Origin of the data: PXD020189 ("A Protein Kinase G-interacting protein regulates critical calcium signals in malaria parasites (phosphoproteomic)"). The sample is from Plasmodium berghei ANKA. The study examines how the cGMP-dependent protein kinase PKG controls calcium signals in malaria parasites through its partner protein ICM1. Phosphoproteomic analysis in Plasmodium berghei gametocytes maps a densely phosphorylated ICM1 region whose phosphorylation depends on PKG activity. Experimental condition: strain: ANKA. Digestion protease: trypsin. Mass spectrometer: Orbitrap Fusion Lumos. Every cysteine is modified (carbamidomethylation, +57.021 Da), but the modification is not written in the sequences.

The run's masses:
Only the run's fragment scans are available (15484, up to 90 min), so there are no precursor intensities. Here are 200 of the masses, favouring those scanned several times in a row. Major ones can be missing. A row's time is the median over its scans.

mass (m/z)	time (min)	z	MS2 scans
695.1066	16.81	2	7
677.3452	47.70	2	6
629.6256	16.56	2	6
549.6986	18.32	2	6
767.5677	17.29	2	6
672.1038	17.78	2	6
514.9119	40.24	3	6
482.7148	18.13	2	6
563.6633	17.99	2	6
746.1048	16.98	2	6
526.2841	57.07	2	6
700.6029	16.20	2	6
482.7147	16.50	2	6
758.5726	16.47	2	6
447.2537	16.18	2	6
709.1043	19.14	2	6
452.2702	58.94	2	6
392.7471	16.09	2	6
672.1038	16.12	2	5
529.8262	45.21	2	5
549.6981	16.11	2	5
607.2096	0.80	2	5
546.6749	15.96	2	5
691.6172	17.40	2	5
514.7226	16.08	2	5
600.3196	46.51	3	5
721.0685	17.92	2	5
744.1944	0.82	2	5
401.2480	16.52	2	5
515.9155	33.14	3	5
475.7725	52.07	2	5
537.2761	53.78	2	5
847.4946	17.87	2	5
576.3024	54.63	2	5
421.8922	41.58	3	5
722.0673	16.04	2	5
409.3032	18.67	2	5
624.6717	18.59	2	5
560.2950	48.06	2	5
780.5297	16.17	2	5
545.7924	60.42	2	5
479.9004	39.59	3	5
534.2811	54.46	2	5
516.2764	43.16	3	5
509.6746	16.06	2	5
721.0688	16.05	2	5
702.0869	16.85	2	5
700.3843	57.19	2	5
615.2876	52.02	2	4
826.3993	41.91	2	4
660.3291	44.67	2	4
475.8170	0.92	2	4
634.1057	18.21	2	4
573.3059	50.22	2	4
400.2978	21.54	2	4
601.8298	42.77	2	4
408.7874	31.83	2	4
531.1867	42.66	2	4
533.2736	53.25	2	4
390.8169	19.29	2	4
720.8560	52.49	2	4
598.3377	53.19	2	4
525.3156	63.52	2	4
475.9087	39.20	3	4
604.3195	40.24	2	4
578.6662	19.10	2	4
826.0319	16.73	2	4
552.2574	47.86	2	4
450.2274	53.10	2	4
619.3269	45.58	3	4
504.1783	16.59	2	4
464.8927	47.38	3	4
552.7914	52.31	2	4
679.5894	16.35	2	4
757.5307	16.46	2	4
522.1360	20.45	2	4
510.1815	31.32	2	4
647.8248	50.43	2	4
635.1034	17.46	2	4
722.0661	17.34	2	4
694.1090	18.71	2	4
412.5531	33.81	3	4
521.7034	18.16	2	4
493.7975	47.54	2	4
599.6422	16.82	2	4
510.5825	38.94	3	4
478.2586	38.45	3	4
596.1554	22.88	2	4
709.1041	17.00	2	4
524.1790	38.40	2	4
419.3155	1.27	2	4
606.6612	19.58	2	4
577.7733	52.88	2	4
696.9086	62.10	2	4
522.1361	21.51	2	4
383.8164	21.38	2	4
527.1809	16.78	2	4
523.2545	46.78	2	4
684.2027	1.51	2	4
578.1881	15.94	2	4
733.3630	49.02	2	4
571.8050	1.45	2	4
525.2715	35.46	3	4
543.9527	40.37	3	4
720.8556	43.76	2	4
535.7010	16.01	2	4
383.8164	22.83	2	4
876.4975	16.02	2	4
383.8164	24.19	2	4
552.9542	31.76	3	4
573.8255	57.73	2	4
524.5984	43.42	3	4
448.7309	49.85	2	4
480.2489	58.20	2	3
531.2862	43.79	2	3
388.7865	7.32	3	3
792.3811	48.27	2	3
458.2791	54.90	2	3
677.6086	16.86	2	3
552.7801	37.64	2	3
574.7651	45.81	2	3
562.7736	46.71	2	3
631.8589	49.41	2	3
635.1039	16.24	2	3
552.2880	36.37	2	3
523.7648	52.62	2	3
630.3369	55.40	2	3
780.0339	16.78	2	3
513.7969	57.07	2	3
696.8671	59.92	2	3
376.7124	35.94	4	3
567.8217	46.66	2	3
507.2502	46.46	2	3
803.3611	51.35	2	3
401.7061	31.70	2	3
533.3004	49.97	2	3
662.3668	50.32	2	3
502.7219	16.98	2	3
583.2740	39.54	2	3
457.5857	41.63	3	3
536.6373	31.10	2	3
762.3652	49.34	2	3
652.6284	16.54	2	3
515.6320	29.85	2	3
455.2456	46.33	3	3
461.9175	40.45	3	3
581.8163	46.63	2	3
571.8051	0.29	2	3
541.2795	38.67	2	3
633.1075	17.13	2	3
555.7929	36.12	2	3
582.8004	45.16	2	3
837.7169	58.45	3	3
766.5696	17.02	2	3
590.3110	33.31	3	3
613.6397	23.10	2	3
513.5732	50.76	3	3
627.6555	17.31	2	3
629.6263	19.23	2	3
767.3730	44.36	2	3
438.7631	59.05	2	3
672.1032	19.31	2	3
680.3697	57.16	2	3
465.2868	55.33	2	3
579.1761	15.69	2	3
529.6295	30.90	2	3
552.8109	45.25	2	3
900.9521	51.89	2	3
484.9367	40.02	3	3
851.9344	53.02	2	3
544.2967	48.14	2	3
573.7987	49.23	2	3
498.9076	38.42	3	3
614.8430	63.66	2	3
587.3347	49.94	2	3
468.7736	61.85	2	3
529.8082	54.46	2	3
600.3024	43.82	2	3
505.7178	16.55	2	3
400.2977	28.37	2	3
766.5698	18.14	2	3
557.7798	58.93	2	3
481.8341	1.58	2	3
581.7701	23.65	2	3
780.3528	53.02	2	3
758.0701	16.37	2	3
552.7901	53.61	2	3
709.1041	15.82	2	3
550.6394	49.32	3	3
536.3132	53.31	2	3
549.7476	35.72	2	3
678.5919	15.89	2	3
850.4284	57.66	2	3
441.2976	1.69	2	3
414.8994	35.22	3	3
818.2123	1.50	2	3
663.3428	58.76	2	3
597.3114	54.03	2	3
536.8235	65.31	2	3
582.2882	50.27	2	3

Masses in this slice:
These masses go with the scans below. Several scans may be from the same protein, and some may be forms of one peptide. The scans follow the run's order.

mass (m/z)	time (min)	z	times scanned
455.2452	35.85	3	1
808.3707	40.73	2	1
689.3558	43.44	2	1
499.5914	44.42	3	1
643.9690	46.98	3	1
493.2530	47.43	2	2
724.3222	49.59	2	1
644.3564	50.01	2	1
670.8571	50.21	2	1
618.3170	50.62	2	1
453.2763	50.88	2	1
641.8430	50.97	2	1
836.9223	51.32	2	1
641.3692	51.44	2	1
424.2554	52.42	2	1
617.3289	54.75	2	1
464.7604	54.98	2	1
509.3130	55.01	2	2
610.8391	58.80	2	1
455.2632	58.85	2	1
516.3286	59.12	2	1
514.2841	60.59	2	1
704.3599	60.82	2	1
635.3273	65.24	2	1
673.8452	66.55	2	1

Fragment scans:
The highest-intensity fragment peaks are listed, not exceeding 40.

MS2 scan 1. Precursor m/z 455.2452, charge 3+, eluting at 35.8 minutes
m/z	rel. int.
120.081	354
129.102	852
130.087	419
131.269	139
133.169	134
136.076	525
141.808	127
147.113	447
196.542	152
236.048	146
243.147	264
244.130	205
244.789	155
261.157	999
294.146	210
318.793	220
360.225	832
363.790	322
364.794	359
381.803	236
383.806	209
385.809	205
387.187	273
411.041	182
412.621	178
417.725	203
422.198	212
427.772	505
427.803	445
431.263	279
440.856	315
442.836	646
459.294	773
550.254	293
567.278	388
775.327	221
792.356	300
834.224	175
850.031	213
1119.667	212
Top candidate: KEEYQNIVVNK
Estimated confidence: 99%
Protein: Uncharacterized protein (PBANKA_0504800, A0A509AG04)
Marked peaks: 147.113 [y1], 261.157 [y2], 360.225 [y3], 459.294 [y4], 387.187 [b3], 550.254 [b4], 792.356 [b6], 129.102 [y1-18], 130.087 [y1-17], 243.147 [y2-18], 244.130 [y2-17], 775.327 [b6-17], 136.076 [Imm-Y]

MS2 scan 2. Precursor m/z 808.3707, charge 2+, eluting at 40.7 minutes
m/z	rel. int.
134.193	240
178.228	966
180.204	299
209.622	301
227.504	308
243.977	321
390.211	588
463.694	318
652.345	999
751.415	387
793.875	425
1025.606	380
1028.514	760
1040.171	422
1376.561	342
Top candidate: ETNNENYVYVTNR
Estimated confidence: 90%
Protein: Uncharacterized protein (PBANKA_0504800, A0A509AG04)
Marked peaks: 390.211 [y3], 652.345 [y5], 751.415 [y6], 1028.514 [y8]

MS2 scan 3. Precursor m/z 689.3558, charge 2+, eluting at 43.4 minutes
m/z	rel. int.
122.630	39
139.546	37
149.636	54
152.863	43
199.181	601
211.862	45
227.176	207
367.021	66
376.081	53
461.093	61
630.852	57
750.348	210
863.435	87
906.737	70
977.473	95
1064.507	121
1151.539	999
Top candidate: IISSNICQSDLK
Estimated confidence: 90%
Protein: Uncharacterized protein (PBANKA_0504800, A0A509AG04)
Marked peaks: 750.348 [y6], 863.435 [y7], 977.473 [y8], 1064.507 [y9], 1151.539 [y10], 227.176 [b2], 199.181 [a2]

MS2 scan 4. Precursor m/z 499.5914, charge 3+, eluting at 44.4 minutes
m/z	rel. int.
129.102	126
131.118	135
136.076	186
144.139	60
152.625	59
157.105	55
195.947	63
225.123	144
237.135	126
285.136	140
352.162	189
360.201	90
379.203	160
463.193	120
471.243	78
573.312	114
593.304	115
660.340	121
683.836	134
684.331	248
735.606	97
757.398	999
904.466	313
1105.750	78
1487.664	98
Top candidate: LQDVHFPSNVNAR
Estimated confidence: 90%
Protein: Uncharacterized protein (PBANKA_0504800, A0A509AG04)
Marked peaks: 360.201 [y3], 573.312 [y5], 660.340 [y6], 757.398 [y7], 379.203 [y7(2+)], 904.466 [y8], 593.304 [b5], 683.836 [y12-17(2+)], 225.123 [b2-17], 237.135 [internal VH], 285.136 [internal HF], 352.162 [internal DVH]

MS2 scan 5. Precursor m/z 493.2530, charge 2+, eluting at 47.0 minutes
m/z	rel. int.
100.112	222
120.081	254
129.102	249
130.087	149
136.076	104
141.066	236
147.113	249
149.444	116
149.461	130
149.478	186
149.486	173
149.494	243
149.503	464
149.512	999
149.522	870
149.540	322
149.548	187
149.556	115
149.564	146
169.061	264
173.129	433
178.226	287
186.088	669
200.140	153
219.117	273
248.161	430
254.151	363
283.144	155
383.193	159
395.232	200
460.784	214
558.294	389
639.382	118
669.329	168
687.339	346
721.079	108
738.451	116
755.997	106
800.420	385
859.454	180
Top candidate: ANLEYFTK
Estimated confidence: 99%
Protein: Uncharacterized protein (PBANKA_0504800, A0A509AG04)
Marked peaks: 147.113 [y1], 248.161 [y2], 395.232 [y3], 558.294 [y4], 687.339 [y5], 800.420 [y6], 186.088 [b2], 129.102 [y1-18], 130.087 [y1-17], 669.329 [y5-18], 169.061 [b2-17], 120.081 [Imm-F], 136.076 [Imm-Y]

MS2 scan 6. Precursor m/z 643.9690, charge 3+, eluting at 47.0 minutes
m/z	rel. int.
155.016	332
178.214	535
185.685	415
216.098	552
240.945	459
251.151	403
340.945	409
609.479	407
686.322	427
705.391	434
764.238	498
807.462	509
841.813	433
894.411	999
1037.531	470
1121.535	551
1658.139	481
Top candidate: NTSTEYINLGSYSHTSR
Estimated confidence: 60%
Other candidates: something unlisted, 40%
Protein: MORN repeat protein, putative (PBANKA_1114300, A0A509AM74), if the peptide is right
Marked peaks: 894.411 [y8], 1121.535 [y10], 216.098 [b2]

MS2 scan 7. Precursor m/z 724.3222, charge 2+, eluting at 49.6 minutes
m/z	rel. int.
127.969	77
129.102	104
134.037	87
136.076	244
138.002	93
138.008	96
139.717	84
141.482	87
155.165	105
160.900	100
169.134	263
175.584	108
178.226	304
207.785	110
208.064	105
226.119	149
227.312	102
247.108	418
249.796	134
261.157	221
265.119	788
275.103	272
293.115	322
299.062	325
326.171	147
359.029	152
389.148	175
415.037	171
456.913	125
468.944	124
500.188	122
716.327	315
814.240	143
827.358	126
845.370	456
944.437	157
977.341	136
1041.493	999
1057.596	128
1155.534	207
Top candidate: EYNPVEYYENK
Estimated confidence: 99%
Protein: MCL1 domain-containing protein, putative (PBANKA_1403500, A0A509AYX2)
Marked peaks: 261.157 [y2], 716.327 [y5], 845.370 [y6], 944.437 [y7], 1041.493 [y8], 1155.534 [y9], 293.115 [b2], 129.102 [y1-18], 827.358 [y6-18], 275.103 [b2-18], 389.148 [b3-18], 265.119 [a2], 326.171 [internal PVE], 136.076 [Imm-Y]

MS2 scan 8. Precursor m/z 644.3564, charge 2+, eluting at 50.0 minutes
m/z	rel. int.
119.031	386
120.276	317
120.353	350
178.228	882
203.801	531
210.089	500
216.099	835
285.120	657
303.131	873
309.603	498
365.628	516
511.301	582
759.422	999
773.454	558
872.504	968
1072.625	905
Top candidate: TNSILTFHNLK
Estimated confidence: 99%
Protein: MCL1 domain-containing protein, putative (PBANKA_1403500, A0A509AYX2)
Marked peaks: 511.301 [y4], 759.422 [y6], 872.504 [y7], 1072.625 [y9], 216.099 [b2], 303.131 [b3], 285.120 [b3-18]

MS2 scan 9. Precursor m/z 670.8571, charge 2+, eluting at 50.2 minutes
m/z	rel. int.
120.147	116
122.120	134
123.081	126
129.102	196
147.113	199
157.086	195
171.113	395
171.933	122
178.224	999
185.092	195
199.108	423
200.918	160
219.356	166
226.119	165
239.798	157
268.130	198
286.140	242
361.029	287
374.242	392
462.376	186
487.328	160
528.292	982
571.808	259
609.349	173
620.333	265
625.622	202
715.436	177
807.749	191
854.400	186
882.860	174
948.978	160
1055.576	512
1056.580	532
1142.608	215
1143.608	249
Top candidate: TPSPQDEVINLK
Estimated confidence: 99%
Protein: MORN repeat protein, putative (PBANKA_1114300, A0A509AM74)
Marked peaks: 147.113 [y1], 374.242 [y3], 487.328 [y4], 715.436 [y6], 1055.576 [y9], 528.292 [y9(2+)], 1142.608 [y10], 571.808 [y10(2+)], 620.333 [y11(2+)], 199.108 [b2], 286.140 [b3], 854.400 [b8], 129.102 [y1-18], 268.130 [b3-18], 171.113 [a2], 185.092 [internal PS], 226.119 [internal PQ], 1056.580 [y9 M+1], 1143.608 [y10 M+1]

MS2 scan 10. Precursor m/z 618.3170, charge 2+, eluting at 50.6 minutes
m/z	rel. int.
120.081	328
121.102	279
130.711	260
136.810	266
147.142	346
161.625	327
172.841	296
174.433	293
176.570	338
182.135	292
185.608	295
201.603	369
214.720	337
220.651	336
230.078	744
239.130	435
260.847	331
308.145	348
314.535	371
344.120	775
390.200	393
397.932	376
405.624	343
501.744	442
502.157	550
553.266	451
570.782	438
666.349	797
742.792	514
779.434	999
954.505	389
Top candidate: DNNLILYNEK
Estimated confidence: 99%
Protein: MCL1 domain-containing protein, putative (PBANKA_1403500, A0A509AYX2)
Marked peaks: 390.200 [y3], 553.266 [y4], 666.349 [y5], 779.434 [y6], 230.078 [b2], 344.120 [b3]

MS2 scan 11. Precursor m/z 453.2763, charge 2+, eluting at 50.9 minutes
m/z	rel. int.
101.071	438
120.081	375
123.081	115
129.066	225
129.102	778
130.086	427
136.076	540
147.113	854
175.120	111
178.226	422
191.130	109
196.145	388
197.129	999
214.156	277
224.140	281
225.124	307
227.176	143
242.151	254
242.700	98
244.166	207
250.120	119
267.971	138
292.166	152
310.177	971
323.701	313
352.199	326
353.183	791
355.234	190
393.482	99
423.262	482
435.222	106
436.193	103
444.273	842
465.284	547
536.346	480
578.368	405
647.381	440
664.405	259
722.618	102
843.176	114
Top candidate: QIQLLYK
Estimated confidence: 99%
Protein: MORN repeat protein, putative (PBANKA_1114300, A0A509AM74)
Marked peaks: 147.113 [y1], 310.177 [y2], 423.262 [y3], 536.346 [y4], 664.405 [y5], 242.151 [b2], 129.102 [y1-18], 130.086 [y1-17], 292.166 [y2-18], 647.381 [y5-17], 224.140 [b2-18], 225.124 [b2-17], 352.199 [b3-18], 353.183 [b3-17], 465.284 [b4-18], 578.368 [b5-18], 101.071 [a1], 214.156 [a2], 444.273 [prec-18(2+)], 227.176 [internal LL], 355.234 [internal IQL], 136.076 [Imm-Y]

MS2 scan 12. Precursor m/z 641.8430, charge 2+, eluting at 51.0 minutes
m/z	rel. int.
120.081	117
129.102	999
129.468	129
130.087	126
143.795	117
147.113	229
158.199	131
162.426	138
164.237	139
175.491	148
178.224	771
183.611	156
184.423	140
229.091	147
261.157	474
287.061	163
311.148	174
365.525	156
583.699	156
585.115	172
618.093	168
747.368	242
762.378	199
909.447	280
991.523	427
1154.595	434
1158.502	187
Top candidate: KYNLQDFINK
Estimated confidence: 99%
Protein: MCL1 domain-containing protein, putative (PBANKA_1403500, A0A509AYX2)
Marked peaks: 147.113 [y1], 261.157 [y2], 991.523 [y8], 1154.595 [y9], 762.378 [b6], 909.447 [b7], 129.102 [y1-18], 130.087 [y1-17], 747.368 [y6-17], 120.081 [Imm-F]

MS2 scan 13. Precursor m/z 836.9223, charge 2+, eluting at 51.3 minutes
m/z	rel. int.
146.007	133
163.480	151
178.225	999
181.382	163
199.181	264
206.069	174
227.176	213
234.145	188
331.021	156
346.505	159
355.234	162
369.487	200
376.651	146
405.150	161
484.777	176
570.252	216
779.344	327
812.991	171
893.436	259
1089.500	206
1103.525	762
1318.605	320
Top candidate: LLQTNPNLSLDDDSK
Estimated confidence: 90%
Protein: MCL1 domain-containing protein, putative (PBANKA_1403500, A0A509AYX2)
Marked peaks: 234.145 [y2], 779.344 [y7], 1103.525 [y10], 1318.605 [y12], 227.176 [b2], 355.234 [b3], 199.181 [a2]

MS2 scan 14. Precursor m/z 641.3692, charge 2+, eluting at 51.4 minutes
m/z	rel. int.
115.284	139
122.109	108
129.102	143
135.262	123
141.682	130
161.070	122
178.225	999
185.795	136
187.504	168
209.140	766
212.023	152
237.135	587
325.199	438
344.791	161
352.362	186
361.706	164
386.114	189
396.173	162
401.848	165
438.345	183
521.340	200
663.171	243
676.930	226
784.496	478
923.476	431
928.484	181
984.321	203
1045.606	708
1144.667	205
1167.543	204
Top candidate: HVNFPTQVLVK
Estimated confidence: 90%
Protein: UDP-galactose transporter, putative (PBANKA_0934300, A0A509AMF8)
Marked peaks: 784.496 [y7], 1045.606 [y9], 1144.667 [y10], 237.135 [b2], 923.476 [b8], 129.102 [y1-18], 209.140 [a2]

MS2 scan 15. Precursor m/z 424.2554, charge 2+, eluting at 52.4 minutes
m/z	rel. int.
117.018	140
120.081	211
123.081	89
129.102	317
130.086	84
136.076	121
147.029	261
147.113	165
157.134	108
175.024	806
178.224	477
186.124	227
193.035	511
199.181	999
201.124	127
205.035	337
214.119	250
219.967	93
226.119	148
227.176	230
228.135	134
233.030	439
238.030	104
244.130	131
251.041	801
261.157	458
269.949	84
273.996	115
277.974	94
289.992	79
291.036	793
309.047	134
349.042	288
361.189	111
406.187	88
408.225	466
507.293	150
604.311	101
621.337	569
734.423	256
Top candidate: LLNVFNK
Estimated confidence: 95%
Protein: Asparagine-rich protein (PBANKA_0612200, A0A509AH32)
Marked peaks: 147.113 [y1], 261.157 [y2], 408.225 [y3], 507.293 [y4], 621.337 [y5], 734.423 [y6], 227.176 [b2], 129.102 [y1-18], 130.086 [y1-17], 244.130 [y2-17], 604.311 [y5-17], 199.181 [a2], 361.189 [internal NVF], 120.081 [Imm-F]

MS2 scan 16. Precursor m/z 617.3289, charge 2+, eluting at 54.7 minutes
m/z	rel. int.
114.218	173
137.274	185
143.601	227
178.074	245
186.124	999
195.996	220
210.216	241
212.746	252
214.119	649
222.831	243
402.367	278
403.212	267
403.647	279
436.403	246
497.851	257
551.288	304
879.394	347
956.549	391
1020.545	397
Top candidate: NVEINLGSIM[Oxidation]K
Estimated confidence: 55%
Other candidates: something unlisted, 45%
Protein: Uncharacterized protein (PBANKA_0504800, A0A509AG04), if the peptide is right
Marked peaks: 551.288 [y5], 1020.545 [y9], 214.119 [b2], 186.124 [a2]

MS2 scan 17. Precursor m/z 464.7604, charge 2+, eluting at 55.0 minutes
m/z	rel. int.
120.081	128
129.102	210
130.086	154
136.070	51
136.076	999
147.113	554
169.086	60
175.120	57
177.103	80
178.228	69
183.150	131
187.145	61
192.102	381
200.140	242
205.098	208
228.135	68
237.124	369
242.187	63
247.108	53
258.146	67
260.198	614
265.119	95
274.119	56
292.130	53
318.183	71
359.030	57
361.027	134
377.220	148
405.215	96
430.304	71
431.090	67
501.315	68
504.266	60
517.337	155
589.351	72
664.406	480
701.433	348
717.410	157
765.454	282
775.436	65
Top candidate: YTFSGIIK
Estimated confidence: 98%
Protein: MORN repeat protein, putative (PBANKA_1114300, A0A509AM74)
Marked peaks: 147.113 [y1], 260.198 [y2], 430.304 [y4], 517.337 [y5], 664.406 [y6], 765.454 [y7], 265.119 [b2], 129.102 [y1-18], 130.086 [y1-17], 242.187 [y2-18], 247.108 [b2-18], 237.124 [a2], 258.146 [internal SGI], 274.119 [internal FSG-18], 292.130 [internal FSG], 405.215 [internal FSGI], 120.081 [Imm-F], 136.076 [Imm-Y]

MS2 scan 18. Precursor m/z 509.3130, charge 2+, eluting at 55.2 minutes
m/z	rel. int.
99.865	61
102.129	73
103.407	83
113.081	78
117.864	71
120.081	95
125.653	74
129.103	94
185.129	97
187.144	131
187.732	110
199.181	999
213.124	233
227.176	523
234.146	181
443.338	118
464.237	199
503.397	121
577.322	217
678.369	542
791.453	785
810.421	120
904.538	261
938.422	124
Top candidate: ILLTLTESK
Estimated confidence: 99%
Protein: SANT domain-containing protein (PBANKA_0925300, A0A509AID2)
Marked peaks: 234.146 [y2], 464.237 [y4], 577.322 [y5], 678.369 [y6], 791.453 [y7], 904.538 [y8], 227.176 [b2], 129.103 [y1-18], 199.181 [a2]

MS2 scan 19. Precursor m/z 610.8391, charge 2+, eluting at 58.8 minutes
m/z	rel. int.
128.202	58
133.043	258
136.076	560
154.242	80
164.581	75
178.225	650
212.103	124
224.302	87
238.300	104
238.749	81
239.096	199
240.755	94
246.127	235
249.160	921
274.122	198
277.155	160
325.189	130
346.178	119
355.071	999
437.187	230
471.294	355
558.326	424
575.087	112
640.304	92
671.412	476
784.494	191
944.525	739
Top candidate: YICIISPNIK
Estimated confidence: 99%
Protein: Uncharacterized protein (PBANKA_0504800, A0A509AG04)
Marked peaks: 471.294 [y4], 558.326 [y5], 671.412 [y6], 784.494 [y7], 944.525 [y8], 277.155 [b2], 437.187 [b3], 249.160 [a2], 212.103 [internal PN], 246.127 [internal IC-28], 274.122 [internal IC], 325.189 [internal PNI], 133.043 [Imm-C(cam)], 136.076 [Imm-Y]

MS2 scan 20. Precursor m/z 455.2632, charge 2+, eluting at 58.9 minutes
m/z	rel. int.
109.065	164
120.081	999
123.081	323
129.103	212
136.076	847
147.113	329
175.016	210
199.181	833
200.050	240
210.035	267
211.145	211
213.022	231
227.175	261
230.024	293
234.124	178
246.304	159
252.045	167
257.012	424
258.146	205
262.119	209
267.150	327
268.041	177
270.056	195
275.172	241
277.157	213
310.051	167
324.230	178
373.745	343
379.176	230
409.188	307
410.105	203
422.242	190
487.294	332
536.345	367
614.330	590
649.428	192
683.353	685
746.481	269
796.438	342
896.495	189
Top candidate: IINFFQK
Estimated confidence: 80%
Other candidates: something unlisted, 20%
Protein: Uncharacterized protein (PBANKA_1212000, A0A509ALZ5), if the peptide is right
Marked peaks: 147.113 [y1], 275.172 [y2], 422.242 [y3], 683.353 [y5], 796.438 [y6], 227.175 [b2], 129.103 [y1-18], 258.146 [y2-17], 199.181 [a2], 409.188 [internal NFF], 120.081 [Imm-F]

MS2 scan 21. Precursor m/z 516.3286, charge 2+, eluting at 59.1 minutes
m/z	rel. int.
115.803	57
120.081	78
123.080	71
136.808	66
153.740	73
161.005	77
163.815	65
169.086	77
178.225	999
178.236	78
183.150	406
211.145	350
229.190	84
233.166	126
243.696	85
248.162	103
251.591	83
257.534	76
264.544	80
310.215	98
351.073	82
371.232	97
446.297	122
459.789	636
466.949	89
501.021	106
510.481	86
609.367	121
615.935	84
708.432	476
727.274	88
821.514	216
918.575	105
Top candidate: IPIVYVVTK
Estimated confidence: 99%
Protein: Uncharacterized protein (PBANKA_1201100, A0A509ALP0)
Marked peaks: 248.162 [y2], 446.297 [y4], 609.367 [y5], 708.432 [y6], 821.514 [y7], 918.575 [y8], 459.789 [y8(2+)], 211.145 [b2], 183.150 [a2], 310.215 [internal PIV]

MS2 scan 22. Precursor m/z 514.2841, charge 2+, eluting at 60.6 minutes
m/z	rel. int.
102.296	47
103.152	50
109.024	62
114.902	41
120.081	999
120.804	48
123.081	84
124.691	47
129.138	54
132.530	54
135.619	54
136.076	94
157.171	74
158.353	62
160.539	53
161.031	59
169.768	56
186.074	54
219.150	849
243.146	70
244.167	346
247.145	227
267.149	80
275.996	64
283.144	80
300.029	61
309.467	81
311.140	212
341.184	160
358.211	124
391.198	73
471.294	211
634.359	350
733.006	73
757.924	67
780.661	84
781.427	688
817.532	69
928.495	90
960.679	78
Top candidate: VFFYINPK
Estimated confidence: 99%
Protein: Asparagine-rich protein (PBANKA_0612200, A0A509AH32)
Marked peaks: 244.167 [y2], 358.211 [y3], 471.294 [y4], 634.359 [y5], 781.427 [y6], 928.495 [y7], 247.145 [b2], 341.184 [y3-17], 219.150 [a2], 283.144 [internal FY-28], 311.140 [internal FY], 391.198 [internal YIN], 120.081 [Imm-F], 136.076 [Imm-Y]

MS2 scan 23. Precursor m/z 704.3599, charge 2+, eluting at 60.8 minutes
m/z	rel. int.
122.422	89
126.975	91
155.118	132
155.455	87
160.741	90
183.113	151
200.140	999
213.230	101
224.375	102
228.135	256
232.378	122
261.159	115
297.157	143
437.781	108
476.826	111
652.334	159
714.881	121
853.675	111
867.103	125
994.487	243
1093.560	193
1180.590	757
Top candidate: NISVDNLFTQEK
Estimated confidence: 90%
Protein: MCL1 domain-containing protein, putative (PBANKA_1403500, A0A509AYX2)
Marked peaks: 652.334 [y5], 994.487 [y8], 1093.560 [y9], 1180.590 [y10], 228.135 [b2], 297.157 [b3-18], 200.140 [a2], 261.159 [internal LF]

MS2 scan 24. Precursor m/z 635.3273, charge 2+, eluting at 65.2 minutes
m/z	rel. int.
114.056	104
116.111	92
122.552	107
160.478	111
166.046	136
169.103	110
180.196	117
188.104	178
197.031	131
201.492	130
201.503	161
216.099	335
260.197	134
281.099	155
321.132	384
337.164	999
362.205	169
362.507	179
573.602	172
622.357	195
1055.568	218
Top candidate: NTDFGILFTNK
Estimated confidence: 75%
Other candidates: something unlisted, 25%
Protein: Uncharacterized protein (PBANKA_0504800, A0A509AG04), if the peptide is right
Marked peaks: 362.205 [y3], 622.357 [y5], 216.099 [b2], 188.104 [a2]

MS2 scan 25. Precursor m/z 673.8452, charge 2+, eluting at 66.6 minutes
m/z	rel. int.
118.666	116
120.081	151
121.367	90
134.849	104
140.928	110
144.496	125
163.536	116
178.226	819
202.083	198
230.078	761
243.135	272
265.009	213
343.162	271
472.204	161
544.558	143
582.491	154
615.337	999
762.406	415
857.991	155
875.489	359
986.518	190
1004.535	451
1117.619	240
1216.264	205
Top candidate: NDIELFPLEEK
Estimated confidence: 99%
Protein: MORN repeat protein, putative (PBANKA_1114300, A0A509AM74)
Marked peaks: 615.337 [y5], 762.406 [y6], 875.489 [y7], 1004.535 [y8], 1117.619 [y9], 230.078 [b2], 343.162 [b3], 472.204 [b4], 986.518 [y8-18], 202.083 [a2], 243.135 [internal IE], 120.081 [Imm-F]

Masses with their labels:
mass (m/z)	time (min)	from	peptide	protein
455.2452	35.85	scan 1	KEEYQNIVVNK	Uncharacterized protein (A0A509AG04)
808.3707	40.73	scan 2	ETNNENYVYVTNR	Uncharacterized protein (A0A509AG04)
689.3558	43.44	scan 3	IISSNICQSDLK	Uncharacterized protein (A0A509AG04)
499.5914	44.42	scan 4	LQDVHFPSNVNAR	Uncharacterized protein (A0A509AG04)
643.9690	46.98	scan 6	NTSTEYINLGSYSHTSR (uncertain)	MORN repeat protein, putative (A0A509AM74), if the peptide is right
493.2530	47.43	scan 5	ANLEYFTK	Uncharacterized protein (A0A509AG04)
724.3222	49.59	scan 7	EYNPVEYYENK	MCL1 domain-containing protein, putative (A0A509AYX2)
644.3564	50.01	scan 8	TNSILTFHNLK	MCL1 domain-containing protein, putative (A0A509AYX2)
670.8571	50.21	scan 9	TPSPQDEVINLK	MORN repeat protein, putative (A0A509AM74)
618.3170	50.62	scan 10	DNNLILYNEK	MCL1 domain-containing protein, putative (A0A509AYX2)
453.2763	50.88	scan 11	QIQLLYK	MORN repeat protein, putative (A0A509AM74)
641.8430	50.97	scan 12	KYNLQDFINK	MCL1 domain-containing protein, putative (A0A509AYX2)
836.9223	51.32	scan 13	LLQTNPNLSLDDDSK	MCL1 domain-containing protein, putative (A0A509AYX2)
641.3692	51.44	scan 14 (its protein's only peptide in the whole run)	HVNFPTQVLVK	UDP-galactose transporter, putative (A0A509AMF8) (rests on one peptide)
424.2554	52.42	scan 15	LLNVFNK	Asparagine-rich protein (A0A509AH32)
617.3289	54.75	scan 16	NVEINLGSIM[Oxidation]K (uncertain)	Uncharacterized protein (A0A509AG04), if the peptide is right
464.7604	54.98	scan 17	YTFSGIIK	MORN repeat protein, putative (A0A509AM74)
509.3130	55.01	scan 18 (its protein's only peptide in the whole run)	ILLTLTESK	SANT domain-containing protein (A0A509AID2) (rests on one peptide)
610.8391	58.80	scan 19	YICIISPNIK	Uncharacterized protein (A0A509AG04)
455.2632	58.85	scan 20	IINFFQK (uncertain)	Uncharacterized protein (A0A509ALZ5), if the peptide is right
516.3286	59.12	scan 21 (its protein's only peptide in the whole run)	IPIVYVVTK	Uncharacterized protein (A0A509ALP0) (rests on one peptide)
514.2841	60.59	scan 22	VFFYINPK	Asparagine-rich protein (A0A509AH32)
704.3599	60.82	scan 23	NISVDNLFTQEK	MCL1 domain-containing protein, putative (A0A509AYX2)
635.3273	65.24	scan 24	NTDFGILFTNK (uncertain)	Uncharacterized protein (A0A509AG04), if the peptide is right
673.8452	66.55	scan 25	NDIELFPLEEK	MORN repeat protein, putative (A0A509AM74)

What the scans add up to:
- Scans 1, 2, 3, 4, 5 and 19: 6 peptides of Uncharacterized protein (PBANKA_0504800, A0A509AG04). These scans cover residues 131-143, 147-157, 462-473, 591-598, 602-614 and 1186-1195 of its 1553 residues. Scans 16 and 24 may belong here too.
- Scans 7, 8, 10, 12, 13 and 23: 6 peptides of MCL1 domain-containing protein, putative (PBANKA_1403500, A0A509AYX2). These scans cover residues 164-173, 519-529, 584-593, 747-757, 1029-1043 and 1245-1256 of its 1277 residues.
- Scans 9, 11, 17 and 25: 4 peptides of MORN repeat protein, putative (PBANKA_1114300, A0A509AM74). These scans cover residues 56-63, 385-391, 490-500 and 550-561 of its 1407 residues. Scan 6 may belong here too.
- Scans 15 and 22: 2 peptides of Asparagine-rich protein (PBANKA_0612200, A0A509AH32). These scans cover residues 859-866 and 924-930 of its 1251 residues.